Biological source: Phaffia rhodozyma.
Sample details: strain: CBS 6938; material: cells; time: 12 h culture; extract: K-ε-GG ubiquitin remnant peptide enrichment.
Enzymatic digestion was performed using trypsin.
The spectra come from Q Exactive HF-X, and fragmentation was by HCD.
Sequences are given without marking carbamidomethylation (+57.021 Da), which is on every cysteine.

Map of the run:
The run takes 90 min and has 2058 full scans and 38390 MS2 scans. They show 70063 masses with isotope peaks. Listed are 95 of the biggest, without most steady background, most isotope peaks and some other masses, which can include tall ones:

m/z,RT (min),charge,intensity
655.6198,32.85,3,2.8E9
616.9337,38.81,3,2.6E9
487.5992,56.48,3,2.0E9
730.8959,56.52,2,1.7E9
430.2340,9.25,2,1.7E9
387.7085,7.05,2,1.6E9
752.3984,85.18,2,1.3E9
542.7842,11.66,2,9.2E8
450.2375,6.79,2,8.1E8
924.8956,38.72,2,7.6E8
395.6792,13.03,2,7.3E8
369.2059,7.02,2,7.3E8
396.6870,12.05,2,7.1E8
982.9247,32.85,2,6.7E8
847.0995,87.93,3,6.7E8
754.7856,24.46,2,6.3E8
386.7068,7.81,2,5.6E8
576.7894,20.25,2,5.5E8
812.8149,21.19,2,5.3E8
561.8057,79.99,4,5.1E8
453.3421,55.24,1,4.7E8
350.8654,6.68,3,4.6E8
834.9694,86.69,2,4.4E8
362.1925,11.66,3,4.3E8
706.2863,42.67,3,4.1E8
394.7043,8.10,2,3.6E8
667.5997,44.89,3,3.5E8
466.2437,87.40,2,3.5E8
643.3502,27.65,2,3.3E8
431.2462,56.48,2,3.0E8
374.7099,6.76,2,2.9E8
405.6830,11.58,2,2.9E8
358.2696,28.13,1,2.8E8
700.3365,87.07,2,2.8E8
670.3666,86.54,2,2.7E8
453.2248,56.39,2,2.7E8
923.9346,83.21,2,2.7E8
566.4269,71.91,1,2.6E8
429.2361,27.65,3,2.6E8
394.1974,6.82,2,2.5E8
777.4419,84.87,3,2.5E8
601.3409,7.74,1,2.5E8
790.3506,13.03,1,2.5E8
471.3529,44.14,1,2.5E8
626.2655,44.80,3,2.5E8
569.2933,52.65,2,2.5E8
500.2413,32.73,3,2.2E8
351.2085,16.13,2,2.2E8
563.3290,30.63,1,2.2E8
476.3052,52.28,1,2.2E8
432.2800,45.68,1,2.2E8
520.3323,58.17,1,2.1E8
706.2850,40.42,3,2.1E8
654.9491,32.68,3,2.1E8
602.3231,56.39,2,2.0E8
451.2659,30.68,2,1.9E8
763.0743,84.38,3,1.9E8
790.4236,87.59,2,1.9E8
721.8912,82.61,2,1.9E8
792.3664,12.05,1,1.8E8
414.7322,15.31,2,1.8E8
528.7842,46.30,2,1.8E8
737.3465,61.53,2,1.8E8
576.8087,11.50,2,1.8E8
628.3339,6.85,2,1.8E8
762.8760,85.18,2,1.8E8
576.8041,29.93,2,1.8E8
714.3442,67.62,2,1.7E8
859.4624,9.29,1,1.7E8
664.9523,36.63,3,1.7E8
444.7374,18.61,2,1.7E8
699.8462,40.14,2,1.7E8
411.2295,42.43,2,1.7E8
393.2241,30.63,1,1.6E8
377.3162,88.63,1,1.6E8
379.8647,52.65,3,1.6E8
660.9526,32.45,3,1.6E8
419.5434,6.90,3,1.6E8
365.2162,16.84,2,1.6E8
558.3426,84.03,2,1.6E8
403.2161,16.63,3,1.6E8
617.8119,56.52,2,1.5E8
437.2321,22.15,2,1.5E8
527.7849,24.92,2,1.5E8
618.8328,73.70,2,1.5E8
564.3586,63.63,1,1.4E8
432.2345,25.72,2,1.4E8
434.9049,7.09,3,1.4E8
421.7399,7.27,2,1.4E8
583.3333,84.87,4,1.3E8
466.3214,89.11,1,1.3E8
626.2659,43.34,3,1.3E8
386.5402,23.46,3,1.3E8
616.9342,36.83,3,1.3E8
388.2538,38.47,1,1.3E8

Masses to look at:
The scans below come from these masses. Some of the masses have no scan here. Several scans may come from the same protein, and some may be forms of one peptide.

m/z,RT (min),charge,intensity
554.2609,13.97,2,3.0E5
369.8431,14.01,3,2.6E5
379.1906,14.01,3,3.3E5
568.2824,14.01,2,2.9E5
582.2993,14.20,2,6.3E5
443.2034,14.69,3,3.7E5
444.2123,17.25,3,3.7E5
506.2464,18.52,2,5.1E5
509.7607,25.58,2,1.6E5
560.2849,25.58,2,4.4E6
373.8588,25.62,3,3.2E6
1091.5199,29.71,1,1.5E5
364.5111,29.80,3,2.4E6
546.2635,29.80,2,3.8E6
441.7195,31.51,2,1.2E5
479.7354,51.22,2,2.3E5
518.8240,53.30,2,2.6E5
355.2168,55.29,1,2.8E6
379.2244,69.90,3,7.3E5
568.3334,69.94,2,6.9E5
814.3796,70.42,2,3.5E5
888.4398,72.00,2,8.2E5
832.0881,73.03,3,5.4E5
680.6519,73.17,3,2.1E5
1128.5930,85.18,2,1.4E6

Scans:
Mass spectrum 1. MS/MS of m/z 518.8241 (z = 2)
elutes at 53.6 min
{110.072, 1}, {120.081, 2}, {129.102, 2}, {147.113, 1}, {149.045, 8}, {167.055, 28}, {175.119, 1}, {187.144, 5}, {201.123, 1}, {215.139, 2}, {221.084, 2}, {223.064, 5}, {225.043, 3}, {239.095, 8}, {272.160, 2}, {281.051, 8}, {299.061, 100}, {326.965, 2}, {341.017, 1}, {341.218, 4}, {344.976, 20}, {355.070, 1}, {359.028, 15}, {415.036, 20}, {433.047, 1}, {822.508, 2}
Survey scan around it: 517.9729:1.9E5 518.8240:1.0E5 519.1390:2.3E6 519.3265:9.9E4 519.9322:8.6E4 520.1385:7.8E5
Assignments: 147.11 is y1 | 341.22 is y3 | 822.51 is y8 | 215.14 is b2 | 129.10 is y1-H2O | 187.14 is a2
Match: TLTIAPVPPK
Posterior probability: 90%

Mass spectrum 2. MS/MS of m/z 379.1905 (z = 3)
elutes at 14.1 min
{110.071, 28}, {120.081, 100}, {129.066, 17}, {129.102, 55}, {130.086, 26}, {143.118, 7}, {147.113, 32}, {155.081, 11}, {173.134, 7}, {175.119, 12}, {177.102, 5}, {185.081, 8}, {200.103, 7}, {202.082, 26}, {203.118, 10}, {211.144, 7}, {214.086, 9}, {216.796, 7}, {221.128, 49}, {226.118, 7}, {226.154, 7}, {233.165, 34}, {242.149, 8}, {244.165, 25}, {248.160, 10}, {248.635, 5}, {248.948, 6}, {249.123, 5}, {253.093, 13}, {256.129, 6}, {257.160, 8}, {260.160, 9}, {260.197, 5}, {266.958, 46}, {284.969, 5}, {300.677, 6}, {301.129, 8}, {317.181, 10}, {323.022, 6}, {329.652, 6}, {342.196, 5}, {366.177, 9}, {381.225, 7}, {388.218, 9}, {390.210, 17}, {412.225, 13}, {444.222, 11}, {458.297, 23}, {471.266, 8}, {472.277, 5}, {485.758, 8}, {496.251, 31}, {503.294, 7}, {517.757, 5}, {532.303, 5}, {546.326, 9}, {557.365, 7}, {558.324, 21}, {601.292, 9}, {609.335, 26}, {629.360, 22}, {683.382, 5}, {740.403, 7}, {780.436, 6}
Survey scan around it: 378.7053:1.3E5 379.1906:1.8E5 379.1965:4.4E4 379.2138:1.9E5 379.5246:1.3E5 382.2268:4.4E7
Assignments: 147.11 is y1 | 260.20 is y2 | 546.33 is y5 | 683.38 is y6 | 342.20 is y6^2+ | 740.40 is y7 | 444.22 is y8^2+ | 517.76 is y9^2+ | 249.12 is b2 | 129.10 is y1-H2O | 130.09 is y1-NH3 | 412.23 is y8-CH4SO^2+ | 485.76 is y9-CH4SO^2+ | 221.13 is a2 | 110.07 is imm H | 120.08 is imm F
Match: TFM(+15.99)GHSQAIK
Posterior probability: 99%

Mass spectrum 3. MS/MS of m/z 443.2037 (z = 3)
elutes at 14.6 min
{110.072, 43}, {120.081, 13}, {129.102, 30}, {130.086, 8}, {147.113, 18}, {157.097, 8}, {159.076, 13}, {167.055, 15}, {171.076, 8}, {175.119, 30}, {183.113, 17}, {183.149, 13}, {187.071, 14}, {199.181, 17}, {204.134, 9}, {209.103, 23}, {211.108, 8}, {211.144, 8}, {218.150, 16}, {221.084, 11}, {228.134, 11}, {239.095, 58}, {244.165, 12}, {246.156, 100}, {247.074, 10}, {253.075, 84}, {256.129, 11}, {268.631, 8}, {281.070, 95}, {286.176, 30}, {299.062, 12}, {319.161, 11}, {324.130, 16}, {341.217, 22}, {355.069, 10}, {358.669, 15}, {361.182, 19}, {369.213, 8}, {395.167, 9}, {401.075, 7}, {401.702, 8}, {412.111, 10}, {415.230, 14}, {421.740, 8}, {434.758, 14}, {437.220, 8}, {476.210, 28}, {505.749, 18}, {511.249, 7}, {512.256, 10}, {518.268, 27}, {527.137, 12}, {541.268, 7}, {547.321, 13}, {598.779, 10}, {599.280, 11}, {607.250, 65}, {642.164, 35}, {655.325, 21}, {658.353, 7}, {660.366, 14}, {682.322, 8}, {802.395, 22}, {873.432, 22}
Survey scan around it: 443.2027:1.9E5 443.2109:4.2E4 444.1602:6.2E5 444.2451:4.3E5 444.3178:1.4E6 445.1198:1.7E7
Assignments: 175.12 is y1 | 518.27 is y4 | 655.33 is y5 | 802.40 is y6 | 401.70 is y6^2+ | 873.43 is y7 | 437.22 is y7^2+ | 505.75 is y8^2+ | 541.27 is y9^2+ | 361.18 is y9^3+ | 598.78 is y10^2+ | 247.07 is b2 | 319.16 is y5-H2O^2+ | 110.07 is imm H | 120.08 is imm F | 599.28 is y10^2+ 13C
Match: MDAHAFHSQQR
Posterior probability: 99%

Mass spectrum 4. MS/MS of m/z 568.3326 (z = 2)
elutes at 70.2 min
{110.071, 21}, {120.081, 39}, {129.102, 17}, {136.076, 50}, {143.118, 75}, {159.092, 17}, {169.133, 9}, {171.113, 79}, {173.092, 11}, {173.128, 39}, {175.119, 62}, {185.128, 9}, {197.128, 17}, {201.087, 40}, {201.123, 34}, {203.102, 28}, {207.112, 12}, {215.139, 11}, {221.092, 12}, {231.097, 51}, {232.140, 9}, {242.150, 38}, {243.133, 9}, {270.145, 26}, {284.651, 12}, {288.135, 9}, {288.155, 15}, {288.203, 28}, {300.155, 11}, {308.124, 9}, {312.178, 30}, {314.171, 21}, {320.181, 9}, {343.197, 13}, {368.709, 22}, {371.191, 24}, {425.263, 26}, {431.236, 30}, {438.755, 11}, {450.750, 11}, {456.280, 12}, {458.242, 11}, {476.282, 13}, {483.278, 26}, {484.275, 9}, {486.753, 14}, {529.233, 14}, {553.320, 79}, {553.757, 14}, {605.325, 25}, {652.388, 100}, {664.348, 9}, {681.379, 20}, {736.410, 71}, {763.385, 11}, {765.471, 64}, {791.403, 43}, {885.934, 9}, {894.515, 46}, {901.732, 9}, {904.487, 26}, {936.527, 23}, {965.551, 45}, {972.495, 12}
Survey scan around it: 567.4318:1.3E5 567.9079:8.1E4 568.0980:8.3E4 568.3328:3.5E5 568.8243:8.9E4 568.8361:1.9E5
Assignments: 175.12 is y1 | 312.18 is y2 | 425.26 is y3 | 553.32 is y4 | 652.39 is y5 | 765.47 is y6 | 894.52 is y7 | 965.55 is y8 | 483.28 is y8^2+ | 171.11 is b2 | 242.15 is b3 | 371.19 is b4 | 484.28 is b5 | 438.76 is y7-H2O^2+ | 143.12 is a2 | 343.20 is a4 | 456.28 is a5 | 173.09 is internal AE-CO | 185.13 is internal LA | 201.09 is internal AE | 215.14 is internal EL-CO | 243.13 is internal EL | 314.17 is internal LAE | 110.07 is imm H
Match: GLAELVQLHR
Posterior probability: 99%

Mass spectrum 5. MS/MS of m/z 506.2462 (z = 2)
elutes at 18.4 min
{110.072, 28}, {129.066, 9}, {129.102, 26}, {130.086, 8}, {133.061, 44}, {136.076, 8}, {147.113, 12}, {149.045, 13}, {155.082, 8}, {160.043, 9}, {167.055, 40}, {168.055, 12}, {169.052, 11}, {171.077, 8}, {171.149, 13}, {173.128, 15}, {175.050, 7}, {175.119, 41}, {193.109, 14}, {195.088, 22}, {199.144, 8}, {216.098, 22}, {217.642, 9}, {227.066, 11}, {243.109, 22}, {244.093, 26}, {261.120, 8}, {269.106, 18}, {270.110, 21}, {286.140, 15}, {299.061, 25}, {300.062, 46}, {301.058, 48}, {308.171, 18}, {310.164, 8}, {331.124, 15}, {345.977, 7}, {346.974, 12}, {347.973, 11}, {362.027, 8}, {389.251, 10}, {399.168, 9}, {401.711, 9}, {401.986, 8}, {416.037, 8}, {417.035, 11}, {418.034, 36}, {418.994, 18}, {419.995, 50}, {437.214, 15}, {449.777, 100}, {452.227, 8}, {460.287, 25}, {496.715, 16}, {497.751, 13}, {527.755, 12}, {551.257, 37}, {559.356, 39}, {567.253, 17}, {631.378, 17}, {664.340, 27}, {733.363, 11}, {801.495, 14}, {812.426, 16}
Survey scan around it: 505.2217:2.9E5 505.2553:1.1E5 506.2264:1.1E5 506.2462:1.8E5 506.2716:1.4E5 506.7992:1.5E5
Assignments: none made
Match: unassigned

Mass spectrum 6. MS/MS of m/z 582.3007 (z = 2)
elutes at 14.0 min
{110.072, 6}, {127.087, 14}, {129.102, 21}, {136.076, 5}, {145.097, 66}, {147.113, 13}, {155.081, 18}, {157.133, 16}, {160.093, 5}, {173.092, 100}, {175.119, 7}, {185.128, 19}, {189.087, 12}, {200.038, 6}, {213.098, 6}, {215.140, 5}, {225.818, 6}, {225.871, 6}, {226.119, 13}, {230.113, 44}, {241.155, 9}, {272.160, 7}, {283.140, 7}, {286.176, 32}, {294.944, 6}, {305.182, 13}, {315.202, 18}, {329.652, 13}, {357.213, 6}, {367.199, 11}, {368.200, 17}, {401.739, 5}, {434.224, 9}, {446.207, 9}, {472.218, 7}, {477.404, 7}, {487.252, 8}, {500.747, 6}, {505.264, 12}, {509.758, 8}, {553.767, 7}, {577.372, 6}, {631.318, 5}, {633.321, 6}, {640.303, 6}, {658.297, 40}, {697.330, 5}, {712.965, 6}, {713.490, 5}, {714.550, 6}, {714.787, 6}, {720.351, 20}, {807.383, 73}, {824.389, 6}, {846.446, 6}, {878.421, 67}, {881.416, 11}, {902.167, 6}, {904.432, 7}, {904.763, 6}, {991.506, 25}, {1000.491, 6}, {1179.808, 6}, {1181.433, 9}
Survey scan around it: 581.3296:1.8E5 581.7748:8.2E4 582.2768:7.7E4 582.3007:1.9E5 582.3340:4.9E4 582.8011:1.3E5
Assignments: 147.11 is y1 | 305.18 is y3 | 434.22 is y4 | 505.26 is y5 | 633.32 is y6 | 720.35 is y7 | 807.38 is y8 | 878.42 is y9 | 991.51 is y10 | 173.09 is b2 | 286.18 is b3 | 357.21 is b4 | 129.10 is y1-H2O | 487.25 is y5-H2O | 155.08 is b2-H2O | 145.10 is a2 | 157.13 is internal AL-CO | 185.13 is internal AL | 272.16 is internal LAS
Match: TALASSQAESAK
Posterior probability: 99%

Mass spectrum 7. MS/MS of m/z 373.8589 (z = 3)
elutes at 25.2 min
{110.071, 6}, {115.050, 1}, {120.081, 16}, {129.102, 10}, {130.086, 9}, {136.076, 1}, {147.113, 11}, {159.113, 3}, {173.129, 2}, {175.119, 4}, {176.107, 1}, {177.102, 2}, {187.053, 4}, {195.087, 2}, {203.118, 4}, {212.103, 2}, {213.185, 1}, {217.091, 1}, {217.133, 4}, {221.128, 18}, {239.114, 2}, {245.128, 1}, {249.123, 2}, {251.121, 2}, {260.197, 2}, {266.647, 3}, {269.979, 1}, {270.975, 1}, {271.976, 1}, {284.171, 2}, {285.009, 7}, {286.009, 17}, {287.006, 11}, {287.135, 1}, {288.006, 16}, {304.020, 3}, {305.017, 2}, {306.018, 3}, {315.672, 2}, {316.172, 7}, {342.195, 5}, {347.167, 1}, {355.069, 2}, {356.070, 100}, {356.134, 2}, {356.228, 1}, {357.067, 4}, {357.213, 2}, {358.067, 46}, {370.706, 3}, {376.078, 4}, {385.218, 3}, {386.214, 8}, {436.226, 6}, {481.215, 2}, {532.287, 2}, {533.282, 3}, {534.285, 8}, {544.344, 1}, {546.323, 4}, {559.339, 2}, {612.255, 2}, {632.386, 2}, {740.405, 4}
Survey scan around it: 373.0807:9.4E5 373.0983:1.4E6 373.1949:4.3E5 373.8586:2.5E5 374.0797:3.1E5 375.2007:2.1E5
Compared with scan 2, this peptide measures about 15.99 Da lighter. Recurring here: that scan's b2, y1, y2, y5, y6^2+ and y7. Shifted by that mass, divided by the ion's charge: scan 2's y8^2+ to 436.23.
Assignments: 147.11 is y1 | 260.20 is y2 | 546.32 is y5 | 342.20 is y6^2+ | 740.41 is y7 | 370.71 is y7^2+ | 436.23 is y8^2+ | 249.12 is b2 | 129.10 is y1-H2O | 130.09 is y1-NH3 | 221.13 is a2 | 287.14 is internal SQA | 110.07 is imm H | 120.08 is imm F
Match: TFMGHSQAIK
Posterior probability: 99%

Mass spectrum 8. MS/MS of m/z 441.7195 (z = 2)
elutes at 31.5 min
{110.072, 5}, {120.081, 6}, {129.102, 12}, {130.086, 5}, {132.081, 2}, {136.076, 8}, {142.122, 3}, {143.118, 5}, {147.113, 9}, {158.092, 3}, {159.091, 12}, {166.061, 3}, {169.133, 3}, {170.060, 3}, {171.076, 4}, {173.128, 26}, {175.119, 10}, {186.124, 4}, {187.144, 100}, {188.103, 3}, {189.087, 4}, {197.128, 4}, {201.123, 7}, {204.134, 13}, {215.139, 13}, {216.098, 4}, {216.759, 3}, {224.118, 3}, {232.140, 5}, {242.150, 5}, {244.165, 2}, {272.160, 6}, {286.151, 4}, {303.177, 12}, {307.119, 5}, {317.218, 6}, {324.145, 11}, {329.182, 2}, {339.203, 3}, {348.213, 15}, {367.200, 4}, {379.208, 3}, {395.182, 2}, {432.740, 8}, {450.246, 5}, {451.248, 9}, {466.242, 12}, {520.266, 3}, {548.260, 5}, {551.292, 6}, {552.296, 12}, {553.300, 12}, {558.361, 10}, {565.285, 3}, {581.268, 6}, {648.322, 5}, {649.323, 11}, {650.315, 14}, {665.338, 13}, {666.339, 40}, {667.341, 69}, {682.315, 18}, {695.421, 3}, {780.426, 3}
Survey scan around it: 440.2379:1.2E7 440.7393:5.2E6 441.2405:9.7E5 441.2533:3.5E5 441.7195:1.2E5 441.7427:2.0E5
Assignments: 175.12 is y1 | 232.14 is y2 | 303.18 is y3 | 466.24 is y4 | 581.27 is y5 | 682.32 is y6 | 201.12 is b2 | 158.09 is y1-NH3 | 286.15 is y3-NH3 | 173.13 is a2 | 136.08 is imm Y
Match: SLTDYAGR
Posterior probability: 99%
Probable second peptide in the scan: WHAAVIGK (2+), giving 147.11 is y1 | 204.13 is y2 | 317.22 is y3 | 324.15 is b2 | 395.18 is b3 | 558.36 is y6 | 565.29 is b5 | 695.42 is y7

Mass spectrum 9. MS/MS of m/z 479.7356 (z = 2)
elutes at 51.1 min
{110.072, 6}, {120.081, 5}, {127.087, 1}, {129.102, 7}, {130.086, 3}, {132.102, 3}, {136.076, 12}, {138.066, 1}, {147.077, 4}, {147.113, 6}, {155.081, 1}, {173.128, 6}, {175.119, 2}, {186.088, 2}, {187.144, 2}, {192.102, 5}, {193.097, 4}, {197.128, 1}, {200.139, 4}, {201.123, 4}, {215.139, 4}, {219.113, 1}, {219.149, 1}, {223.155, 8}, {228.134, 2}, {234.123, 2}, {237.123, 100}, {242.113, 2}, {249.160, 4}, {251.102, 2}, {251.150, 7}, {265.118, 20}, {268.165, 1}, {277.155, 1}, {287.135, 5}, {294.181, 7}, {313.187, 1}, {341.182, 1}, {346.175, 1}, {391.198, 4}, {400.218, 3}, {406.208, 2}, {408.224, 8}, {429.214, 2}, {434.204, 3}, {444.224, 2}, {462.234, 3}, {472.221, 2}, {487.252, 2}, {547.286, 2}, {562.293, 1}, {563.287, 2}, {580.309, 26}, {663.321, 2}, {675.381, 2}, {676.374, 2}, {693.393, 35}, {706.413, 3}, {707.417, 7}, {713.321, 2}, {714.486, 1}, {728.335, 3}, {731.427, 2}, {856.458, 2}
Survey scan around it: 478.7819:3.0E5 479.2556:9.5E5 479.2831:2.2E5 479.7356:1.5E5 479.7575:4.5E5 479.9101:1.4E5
Assignments: none made
Match: unknown

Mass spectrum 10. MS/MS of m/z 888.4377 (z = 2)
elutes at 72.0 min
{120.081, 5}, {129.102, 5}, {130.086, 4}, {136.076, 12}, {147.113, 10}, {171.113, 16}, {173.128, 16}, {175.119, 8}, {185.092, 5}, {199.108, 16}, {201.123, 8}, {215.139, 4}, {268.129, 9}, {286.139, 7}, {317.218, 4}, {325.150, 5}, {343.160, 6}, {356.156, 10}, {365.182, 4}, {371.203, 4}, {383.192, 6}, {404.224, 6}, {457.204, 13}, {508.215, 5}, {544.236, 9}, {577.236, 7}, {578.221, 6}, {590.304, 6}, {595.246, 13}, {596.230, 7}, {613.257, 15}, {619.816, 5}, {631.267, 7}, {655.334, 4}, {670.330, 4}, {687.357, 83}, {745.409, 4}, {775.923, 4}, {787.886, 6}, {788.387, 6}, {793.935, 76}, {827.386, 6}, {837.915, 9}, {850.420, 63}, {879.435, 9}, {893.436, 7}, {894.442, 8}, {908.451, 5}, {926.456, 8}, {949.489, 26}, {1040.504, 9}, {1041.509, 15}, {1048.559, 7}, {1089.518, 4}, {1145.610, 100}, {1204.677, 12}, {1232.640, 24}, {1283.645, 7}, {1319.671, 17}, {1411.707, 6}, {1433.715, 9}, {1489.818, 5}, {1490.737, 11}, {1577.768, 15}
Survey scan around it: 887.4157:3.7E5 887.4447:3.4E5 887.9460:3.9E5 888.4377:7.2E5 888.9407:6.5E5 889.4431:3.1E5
Assignments: 175.12 is y1 | 404.22 is y3 | 590.30 is y4 | 687.36 is y5 | 850.42 is y6 | 949.49 is y7 | 1048.56 is y8 | 1145.61 is y9 | 1232.64 is y10 | 1319.67 is y11 | 1433.72 is y12 | 1490.74 is y13 | 1577.77 is y14 | 837.92 is y15^2+ | 199.11 is b2 | 286.14 is b3 | 343.16 is b4 | 457.20 is b5 | 544.24 is b6 | 631.27 is b7 | 827.39 is b9 | 926.46 is b10 | 1089.52 is b11 | 670.33 is y5-NH3 | 268.13 is b3-H2O | 325.15 is b4-H2O | 613.26 is b7-H2O | 908.45 is b10-H2O | 171.11 is a2 | 879.44 is precursor-H2O^2+ | 185.09 is internal PS | 356.16 is internal PSGN | 136.08 is imm Y
Match: TPSGNSSPVVYPWTQR
Posterior probability: 99%

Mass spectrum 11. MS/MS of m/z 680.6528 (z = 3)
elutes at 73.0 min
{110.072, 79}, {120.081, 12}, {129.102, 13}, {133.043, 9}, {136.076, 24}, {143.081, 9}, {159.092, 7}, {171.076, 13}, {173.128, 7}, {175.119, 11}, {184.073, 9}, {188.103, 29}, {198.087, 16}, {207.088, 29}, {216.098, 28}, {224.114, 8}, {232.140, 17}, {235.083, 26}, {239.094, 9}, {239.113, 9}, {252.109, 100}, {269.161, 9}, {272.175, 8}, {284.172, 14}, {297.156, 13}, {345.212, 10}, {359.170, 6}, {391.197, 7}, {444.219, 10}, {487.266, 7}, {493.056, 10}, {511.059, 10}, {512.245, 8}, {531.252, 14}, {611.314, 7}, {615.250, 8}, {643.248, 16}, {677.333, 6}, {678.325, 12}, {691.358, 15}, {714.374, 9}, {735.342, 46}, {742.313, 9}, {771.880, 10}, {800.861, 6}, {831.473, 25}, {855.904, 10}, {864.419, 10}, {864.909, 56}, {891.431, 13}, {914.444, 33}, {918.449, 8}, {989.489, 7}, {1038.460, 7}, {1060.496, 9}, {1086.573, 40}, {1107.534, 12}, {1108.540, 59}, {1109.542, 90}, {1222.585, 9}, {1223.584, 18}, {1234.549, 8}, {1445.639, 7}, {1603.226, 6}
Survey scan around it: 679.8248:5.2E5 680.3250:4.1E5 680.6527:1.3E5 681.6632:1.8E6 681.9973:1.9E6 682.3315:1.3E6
Assignments: 175.12 is y1 | 232.14 is y2 | 444.22 is y4 | 531.25 is y5 | 678.33 is y6 | 735.34 is y7 | 891.43 is y9 | 918.45 is b9 | 989.49 is b10 | 359.17 is y7-H2O^2+ | 391.20 is internal VGFS | 110.07 is imm H | 120.08 is imm F | 133.04 is imm C(cam) | 136.08 is imm Y
Match: FAGHTIAGYACGVGFSPDGR
Posterior probability: 90%

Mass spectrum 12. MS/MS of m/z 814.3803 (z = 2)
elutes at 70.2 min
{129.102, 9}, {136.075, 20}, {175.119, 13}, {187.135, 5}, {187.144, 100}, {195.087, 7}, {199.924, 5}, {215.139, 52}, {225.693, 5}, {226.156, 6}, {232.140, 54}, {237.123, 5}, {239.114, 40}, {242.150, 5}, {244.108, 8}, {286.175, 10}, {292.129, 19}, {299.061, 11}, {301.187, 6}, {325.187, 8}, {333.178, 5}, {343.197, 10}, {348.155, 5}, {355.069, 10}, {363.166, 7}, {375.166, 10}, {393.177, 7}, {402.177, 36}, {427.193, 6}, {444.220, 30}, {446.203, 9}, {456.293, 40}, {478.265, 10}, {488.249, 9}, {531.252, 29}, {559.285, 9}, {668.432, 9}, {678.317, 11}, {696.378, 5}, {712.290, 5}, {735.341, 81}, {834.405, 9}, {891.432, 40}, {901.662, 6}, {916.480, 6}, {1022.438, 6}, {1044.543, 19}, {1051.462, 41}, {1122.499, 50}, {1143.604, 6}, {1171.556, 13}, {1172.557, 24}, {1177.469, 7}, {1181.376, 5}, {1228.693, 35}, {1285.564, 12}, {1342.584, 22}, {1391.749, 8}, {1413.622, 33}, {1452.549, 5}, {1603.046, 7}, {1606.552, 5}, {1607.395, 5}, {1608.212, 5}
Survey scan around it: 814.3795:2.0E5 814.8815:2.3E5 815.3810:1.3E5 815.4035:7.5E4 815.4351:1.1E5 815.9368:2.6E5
Against scan 11, the neutral mass is about 412.19 Da lighter. Shared peaks include scan 11's y1, y2, y4, y5, y6, y7 and y9.
Assignments: 175.12 is y1 | 232.14 is y2 | 444.22 is y4 | 531.25 is y5 | 678.32 is y6 | 735.34 is y7 | 834.41 is y8 | 891.43 is y9 | 1051.46 is y10 | 1122.50 is y11 | 1285.56 is y12 | 1342.58 is y13 | 1413.62 is y14 | 215.14 is b2 | 286.18 is b3 | 343.20 is b4 | 427.19 is y4-NH3 | 325.19 is b4-H2O | 488.25 is b5-H2O | 559.29 is b6-H2O | 187.14 is a2 | 242.15 is internal IAG | 292.13 is internal AGY | 363.17 is internal AGYA | 136.08 is imm Y
Match: TIAGYACGVGFSPDGR
Posterior probability: 99%

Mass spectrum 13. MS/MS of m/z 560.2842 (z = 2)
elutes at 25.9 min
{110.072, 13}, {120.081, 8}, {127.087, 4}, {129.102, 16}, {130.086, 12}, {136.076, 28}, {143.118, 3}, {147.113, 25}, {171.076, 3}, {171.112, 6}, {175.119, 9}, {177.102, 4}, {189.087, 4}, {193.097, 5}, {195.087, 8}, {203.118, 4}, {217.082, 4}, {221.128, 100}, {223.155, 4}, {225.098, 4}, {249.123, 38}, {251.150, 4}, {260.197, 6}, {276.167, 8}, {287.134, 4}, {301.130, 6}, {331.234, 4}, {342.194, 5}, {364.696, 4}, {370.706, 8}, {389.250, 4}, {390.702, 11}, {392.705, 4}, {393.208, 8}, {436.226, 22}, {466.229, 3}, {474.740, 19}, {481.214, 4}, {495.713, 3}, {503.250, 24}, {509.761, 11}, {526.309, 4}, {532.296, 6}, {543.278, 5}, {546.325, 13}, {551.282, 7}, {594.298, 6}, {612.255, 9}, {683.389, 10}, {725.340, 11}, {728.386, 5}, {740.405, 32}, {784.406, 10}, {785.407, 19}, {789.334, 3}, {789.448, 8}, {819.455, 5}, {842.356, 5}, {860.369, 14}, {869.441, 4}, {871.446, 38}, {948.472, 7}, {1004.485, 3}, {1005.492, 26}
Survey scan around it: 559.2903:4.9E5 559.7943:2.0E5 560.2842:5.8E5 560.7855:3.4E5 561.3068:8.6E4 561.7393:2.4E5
The same neutral mass as scan 7, at another charge. The peaks in common include scan 7's b2, y1, y2, y5, y6^2+, y7, y7^2+ and y8^2+.
Assignments: 147.11 is y1 | 260.20 is y2 | 331.23 is y3 | 546.33 is y5 | 683.39 is y6 | 342.19 is y6^2+ | 740.41 is y7 | 370.71 is y7^2+ | 871.45 is y8 | 436.23 is y8^2+ | 509.76 is y9^2+ | 249.12 is b2 | 789.33 is b7 | 860.37 is b8 | 129.10 is y1-H2O | 130.09 is y1-NH3 | 842.36 is b8-H2O | 221.13 is a2 | 551.28 is precursor-H2O^2+ | 195.09 is internal GH | 225.10 is internal HS | 287.13 is internal SQA | 110.07 is imm H | 120.08 is imm F
Match: TFMGHSQAIK
Posterior probability: 99%
Probable second peptide in the scan: IGYGSNHLTR (2+), giving 171.11 is b2 | 175.12 is y1 | 276.17 is y2 | 389.25 is y3 | 526.31 is y4 | 784.41 is y7 | 1004.49 is y9

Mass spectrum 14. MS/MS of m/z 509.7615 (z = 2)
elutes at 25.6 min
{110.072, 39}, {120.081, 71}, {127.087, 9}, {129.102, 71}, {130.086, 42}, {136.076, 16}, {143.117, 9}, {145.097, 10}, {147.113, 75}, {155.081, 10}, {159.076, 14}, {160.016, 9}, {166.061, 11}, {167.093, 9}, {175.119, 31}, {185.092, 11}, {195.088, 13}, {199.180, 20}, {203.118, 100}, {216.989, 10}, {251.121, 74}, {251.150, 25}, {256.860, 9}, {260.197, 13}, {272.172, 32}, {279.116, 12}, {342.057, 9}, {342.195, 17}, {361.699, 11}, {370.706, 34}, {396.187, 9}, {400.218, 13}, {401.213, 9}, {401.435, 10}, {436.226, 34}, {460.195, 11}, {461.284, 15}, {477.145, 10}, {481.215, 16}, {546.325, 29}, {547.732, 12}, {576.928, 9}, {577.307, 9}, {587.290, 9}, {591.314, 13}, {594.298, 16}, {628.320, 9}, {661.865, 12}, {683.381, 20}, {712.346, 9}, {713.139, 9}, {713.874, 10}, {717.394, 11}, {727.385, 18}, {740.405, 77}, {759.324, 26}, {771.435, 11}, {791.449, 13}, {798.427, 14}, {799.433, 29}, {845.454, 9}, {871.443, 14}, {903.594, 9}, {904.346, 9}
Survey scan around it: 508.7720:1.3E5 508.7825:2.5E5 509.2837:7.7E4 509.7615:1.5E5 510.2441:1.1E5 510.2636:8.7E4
Compared with scan 13, this peptide measures about 101.05 Da lighter. The two peak together, so the shorter may have broken off the longer in the ion source. The peaks in common include that scan's y2, y5, y6, y6^2+, y7, y7^2+, y8 and y8^2+. Shifted by that mass: that scan's b8 to 759.32 (b7 here).
Assignments: 147.11 is y1 | 260.20 is y2 | 546.33 is y5 | 683.38 is y6 | 342.20 is y6^2+ | 740.41 is y7 | 370.71 is y7^2+ | 871.44 is y8 | 436.23 is y8^2+ | 279.12 is b2 | 759.32 is b7 | 129.10 is y1-H2O | 130.09 is y1-NH3 | 361.70 is y7-H2O^2+ | 251.12 is a2 | 167.09 is internal GH-CO | 195.09 is internal GH | 400.22 is internal SQAI | 110.07 is imm H | 120.08 is imm F
Match: FMGHSQAIK
Posterior probability: 99%

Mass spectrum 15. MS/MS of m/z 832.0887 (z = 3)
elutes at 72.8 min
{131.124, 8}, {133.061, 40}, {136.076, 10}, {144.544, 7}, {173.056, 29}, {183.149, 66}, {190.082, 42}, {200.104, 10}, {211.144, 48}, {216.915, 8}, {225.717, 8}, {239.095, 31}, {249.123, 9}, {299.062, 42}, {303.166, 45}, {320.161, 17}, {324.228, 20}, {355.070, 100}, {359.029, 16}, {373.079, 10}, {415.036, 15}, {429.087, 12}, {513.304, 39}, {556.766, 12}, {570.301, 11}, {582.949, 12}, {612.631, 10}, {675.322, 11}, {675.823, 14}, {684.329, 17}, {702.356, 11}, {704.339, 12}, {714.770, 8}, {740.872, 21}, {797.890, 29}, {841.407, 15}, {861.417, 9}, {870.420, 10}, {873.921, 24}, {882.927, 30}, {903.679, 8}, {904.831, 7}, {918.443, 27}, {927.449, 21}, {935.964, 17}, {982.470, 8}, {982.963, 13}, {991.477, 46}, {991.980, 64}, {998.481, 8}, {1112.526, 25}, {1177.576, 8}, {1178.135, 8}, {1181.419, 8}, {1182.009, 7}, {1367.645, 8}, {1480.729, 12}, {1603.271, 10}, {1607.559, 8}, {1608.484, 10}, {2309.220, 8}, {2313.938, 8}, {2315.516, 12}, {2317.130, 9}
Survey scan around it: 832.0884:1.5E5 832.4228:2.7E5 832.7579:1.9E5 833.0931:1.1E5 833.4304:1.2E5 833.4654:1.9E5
Assignments: 133.06 is y1 | 190.08 is y2 | 303.17 is y3 | 513.30 is y5 | 249.12 is b2 | 320.16 is b3 | 570.30 is b5 | 861.42 is b8 | 998.48 is b9 | 1112.53 is b10 | 556.77 is b10^2+ | 1367.65 is b13 | 684.33 is b13^2+ | 1480.73 is b14 | 740.87 is b14^2+ | 797.89 is b15^2+ | 841.41 is b16^2+ | 927.45 is b18^2+ | 991.48 is b19^2+ | 173.06 is y2-NH3 | 675.32 is b13-H2O^2+ | 882.93 is b17-H2O^2+ | 918.44 is b18-H2O^2+ | 982.47 is b19-H2O^2+ | 982.96 is b19-NH3^2+ | 183.15 is internal PI-CO | 200.10 is internal AQ | 211.14 is internal PI | 324.23 is internal PII | 136.08 is imm Y | 675.82 is b13-H2O^2+ 13C | 991.98 is b19^2+ 13C
Match: TFAIHGYAHNPSAINSTAQPIIGN
Posterior probability: 99%

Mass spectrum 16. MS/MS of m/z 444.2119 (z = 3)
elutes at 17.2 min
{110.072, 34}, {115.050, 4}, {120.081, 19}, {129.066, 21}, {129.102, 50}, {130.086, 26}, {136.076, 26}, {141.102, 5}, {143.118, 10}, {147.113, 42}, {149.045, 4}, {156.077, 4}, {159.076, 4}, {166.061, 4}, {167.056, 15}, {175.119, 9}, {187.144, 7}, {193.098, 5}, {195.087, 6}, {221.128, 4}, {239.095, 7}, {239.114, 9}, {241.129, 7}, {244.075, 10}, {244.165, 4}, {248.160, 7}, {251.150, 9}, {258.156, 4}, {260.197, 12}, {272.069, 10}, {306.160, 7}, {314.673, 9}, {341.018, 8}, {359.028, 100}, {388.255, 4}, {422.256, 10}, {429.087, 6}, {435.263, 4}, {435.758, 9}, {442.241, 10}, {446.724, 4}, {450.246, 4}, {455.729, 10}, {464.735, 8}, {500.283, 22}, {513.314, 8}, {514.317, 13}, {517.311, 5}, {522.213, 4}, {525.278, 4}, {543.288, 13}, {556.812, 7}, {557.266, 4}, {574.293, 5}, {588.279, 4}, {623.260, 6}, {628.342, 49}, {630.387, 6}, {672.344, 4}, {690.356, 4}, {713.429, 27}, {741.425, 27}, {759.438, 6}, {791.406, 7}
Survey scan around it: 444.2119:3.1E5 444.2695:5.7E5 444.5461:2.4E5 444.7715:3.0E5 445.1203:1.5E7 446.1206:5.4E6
Assignments: 147.11 is y1 | 248.16 is y2 | 442.24 is y4 | 543.29 is y5 | 690.36 is y6 | 791.41 is y7 | 464.74 is y8^2+ | 129.10 is y1-H2O | 130.09 is y1-NH3 | 525.28 is y5-H2O | 672.34 is y6-H2O | 455.73 is y8-H2O^2+ | 272.07 is b2-H2O | 522.21 is b4-H2O | 623.26 is b5-H2O | 110.07 is imm H | 120.08 is imm F
Match: ECIHTFTGHTK
Posterior probability: 99%

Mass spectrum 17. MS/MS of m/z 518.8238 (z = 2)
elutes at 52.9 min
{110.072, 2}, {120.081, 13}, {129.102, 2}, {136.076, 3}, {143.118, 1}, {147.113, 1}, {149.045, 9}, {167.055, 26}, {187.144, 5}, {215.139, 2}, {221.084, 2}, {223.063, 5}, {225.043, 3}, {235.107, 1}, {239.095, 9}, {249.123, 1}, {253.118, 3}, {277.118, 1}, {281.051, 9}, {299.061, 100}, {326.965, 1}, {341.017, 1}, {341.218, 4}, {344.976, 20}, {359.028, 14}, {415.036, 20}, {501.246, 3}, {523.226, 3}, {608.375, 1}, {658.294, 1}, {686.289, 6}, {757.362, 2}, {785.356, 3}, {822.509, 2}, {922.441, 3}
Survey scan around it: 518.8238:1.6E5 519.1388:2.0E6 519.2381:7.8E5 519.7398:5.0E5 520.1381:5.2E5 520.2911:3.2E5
Same precursor as scan 1. Recurring here: that scan's b2, y1, y3 and y8.
Assignments: 147.11 is y1 | 341.22 is y3 | 608.38 is y6 | 822.51 is y8 | 215.14 is b2 | 129.10 is y1-H2O | 187.14 is a2
Match: TLTIAPVPPK
Posterior probability: 90%

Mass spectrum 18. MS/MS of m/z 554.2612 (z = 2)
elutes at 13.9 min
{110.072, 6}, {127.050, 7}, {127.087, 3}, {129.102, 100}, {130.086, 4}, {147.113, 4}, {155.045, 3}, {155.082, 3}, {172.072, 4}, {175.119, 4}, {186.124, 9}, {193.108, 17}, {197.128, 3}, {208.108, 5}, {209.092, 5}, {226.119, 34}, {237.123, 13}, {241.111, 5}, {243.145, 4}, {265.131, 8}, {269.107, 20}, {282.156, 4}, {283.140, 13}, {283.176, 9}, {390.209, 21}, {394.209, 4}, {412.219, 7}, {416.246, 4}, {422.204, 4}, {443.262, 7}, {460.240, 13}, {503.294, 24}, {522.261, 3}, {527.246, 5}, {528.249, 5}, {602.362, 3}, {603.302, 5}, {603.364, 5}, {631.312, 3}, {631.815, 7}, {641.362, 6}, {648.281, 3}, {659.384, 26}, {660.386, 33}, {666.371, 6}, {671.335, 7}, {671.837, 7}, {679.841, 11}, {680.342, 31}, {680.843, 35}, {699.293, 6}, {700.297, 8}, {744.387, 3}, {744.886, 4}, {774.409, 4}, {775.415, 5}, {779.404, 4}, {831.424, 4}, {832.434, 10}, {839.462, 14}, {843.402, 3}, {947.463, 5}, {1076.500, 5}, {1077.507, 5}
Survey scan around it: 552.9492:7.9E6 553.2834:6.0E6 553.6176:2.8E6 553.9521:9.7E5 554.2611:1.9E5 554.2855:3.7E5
Assignments: 147.11 is y1 | 460.24 is y4 | 843.40 is y7 | 422.20 is y7^2+ | 648.28 is b5 | 129.10 is y1-H2O | 130.09 is y1-NH3 | 779.40 is y7-CH4SO | 390.21 is y7-CH4SO^2+ | 237.12 is a2 | 522.26 is precursor-CH4SO^2+ | 110.07 is imm H
Match: TYM(+15.99)HVPTDK
Posterior probability: 90%

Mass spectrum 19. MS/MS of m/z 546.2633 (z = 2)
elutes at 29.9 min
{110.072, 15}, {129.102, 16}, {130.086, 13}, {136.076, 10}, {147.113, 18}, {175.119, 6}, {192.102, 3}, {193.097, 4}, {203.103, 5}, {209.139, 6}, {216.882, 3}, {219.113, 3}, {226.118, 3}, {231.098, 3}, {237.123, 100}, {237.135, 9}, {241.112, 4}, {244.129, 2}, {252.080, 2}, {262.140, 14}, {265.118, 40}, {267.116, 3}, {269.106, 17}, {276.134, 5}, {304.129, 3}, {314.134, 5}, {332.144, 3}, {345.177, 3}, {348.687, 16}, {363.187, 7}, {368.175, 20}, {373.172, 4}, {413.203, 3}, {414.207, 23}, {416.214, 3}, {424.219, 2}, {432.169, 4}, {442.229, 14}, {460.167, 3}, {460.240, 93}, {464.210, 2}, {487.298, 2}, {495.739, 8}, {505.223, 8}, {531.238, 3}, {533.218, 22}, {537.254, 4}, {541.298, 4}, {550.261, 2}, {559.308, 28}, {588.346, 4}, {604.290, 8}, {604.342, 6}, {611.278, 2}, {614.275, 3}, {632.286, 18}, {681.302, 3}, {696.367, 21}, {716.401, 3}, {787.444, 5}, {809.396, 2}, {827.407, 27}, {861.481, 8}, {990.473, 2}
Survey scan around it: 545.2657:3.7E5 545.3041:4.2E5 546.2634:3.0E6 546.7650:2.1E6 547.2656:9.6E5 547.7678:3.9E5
Compared with scan 18, the neutral mass is about 16.00 Da lighter. Recurring here: scan 18's y1 and y4. Shifted by that mass, divided by the ion's charge: that scan's b5 to 632.29, y7 to 827.41, y7^2+ to 414.21.
Assignments: 147.11 is y1 | 262.14 is y2 | 363.19 is y3 | 460.24 is y4 | 559.31 is y5 | 696.37 is y6 | 348.69 is y6^2+ | 827.41 is y7 | 414.21 is y7^2+ | 990.47 is y8 | 495.74 is y8^2+ | 265.12 is b2 | 533.22 is b4 | 267.12 is b4^2+ | 632.29 is b5 | 129.10 is y1-H2O | 130.09 is y1-NH3 | 244.13 is y2-H2O | 345.18 is y3-H2O | 442.23 is y4-H2O | 541.30 is y5-H2O | 809.40 is y7-H2O | 614.28 is b5-H2O | 464.21 is b8-H2O^2+ | 237.12 is a2 | 505.22 is a4 | 604.29 is a5 | 537.25 is precursor-H2O^2+ | 209.14 is internal HV-CO | 237.14 is internal HV | 241.11 is internal MH-CO | 269.11 is internal MH | 314.13 is internal PTD | 368.18 is internal MHV | 413.20 is internal VPTD | 432.17 is internal YMH | 531.24 is internal YMHV | 110.07 is imm H | 136.08 is imm Y
Match: TYMHVPTDK
Posterior probability: 99%

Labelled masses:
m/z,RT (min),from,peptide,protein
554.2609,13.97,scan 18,TYM(+15.99)HVPTDK,Pre-mRNA-processing factor 17 (A0A0F7SRN1)
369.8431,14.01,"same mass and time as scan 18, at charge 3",TYM(+15.99)HVPTDK,Pre-mRNA-processing factor 17 (A0A0F7SRN1)
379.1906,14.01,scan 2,TFM(+15.99)GHSQAIK,Pre-mRNA-processing factor 17 (A0A0F7SRN1)
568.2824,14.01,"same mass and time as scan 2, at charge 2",TFM(+15.99)GHSQAIK,Pre-mRNA-processing factor 17 (A0A0F7SRN1)
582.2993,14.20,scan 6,TALASSQAESAK,Kelch repeat-containing proteins (A0A0F7SWA7)
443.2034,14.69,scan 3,MDAHAFHSQQR,Pre-mRNA-processing factor 17 (A0A0F7SRN1)
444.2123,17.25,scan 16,ECIHTFTGHTK,Pre-mRNA-processing factor 17 (A0A0F7SRN1)
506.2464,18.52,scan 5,unknown,-
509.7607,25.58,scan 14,FMGHSQAIK,Pre-mRNA-processing factor 17 (A0A0F7SRN1)
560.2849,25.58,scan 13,TFMGHSQAIK,Pre-mRNA-processing factor 17 (A0A0F7SRN1)
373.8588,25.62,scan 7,TFMGHSQAIK,Pre-mRNA-processing factor 17 (A0A0F7SRN1)
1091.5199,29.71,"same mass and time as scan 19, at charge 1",TYMHVPTDK,Pre-mRNA-processing factor 17 (A0A0F7SRN1)
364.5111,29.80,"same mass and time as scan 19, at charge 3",TYMHVPTDK,Pre-mRNA-processing factor 17 (A0A0F7SRN1)
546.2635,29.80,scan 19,TYMHVPTDK,Pre-mRNA-processing factor 17 (A0A0F7SRN1)
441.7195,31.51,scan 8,SLTDYAGR,Pre-mRNA-processing factor 17 (A0A0F7SRN1)
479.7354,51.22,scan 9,unknown,-
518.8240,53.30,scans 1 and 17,TLTIAPVPPK,Kelch repeat-containing proteins (A0A0F7SWA7)
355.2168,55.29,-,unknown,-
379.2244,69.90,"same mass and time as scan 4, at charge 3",GLAELVQLHR,Kelch repeat-containing proteins (A0A0F7SWA7)
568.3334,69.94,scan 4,GLAELVQLHR,Kelch repeat-containing proteins (A0A0F7SWA7)
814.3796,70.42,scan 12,TIAGYACGVGFSPDGR,Pre-mRNA-processing factor 17 (A0A0F7SRN1)
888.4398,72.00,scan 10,TPSGNSSPVVYPWTQR,Kelch repeat-containing proteins (A0A0F7SWA7)
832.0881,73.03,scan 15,TFAIHGYAHNPSAINSTAQPIIGN,Pre-mRNA-processing factor 17 (A0A0F7SRN1)
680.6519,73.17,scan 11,FAGHTIAGYACGVGFSPDGR,Pre-mRNA-processing factor 17 (A0A0F7SRN1)
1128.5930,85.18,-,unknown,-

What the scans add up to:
- Scans 1, 4, 6, 10 and 17: 4 peptides of Kelch repeat-containing proteins (A0A0F7SWA7, Phaffia rhodozyma). These scans cover residues 142-157, 214-223, 1102-1111 and 1182-1193 of its 1580 residues.
- Scans 2, 3, 7, 8, 11, 12, 13, 14, 15, 16, 18 and 19: 9 peptides of Pre-mRNA-processing factor 17 (A0A0F7SRN1, Phaffia rhodozyma). These scans cover residues 124-158, 258-274, 292-302, 340-349 and 514-533 of its 591 residues.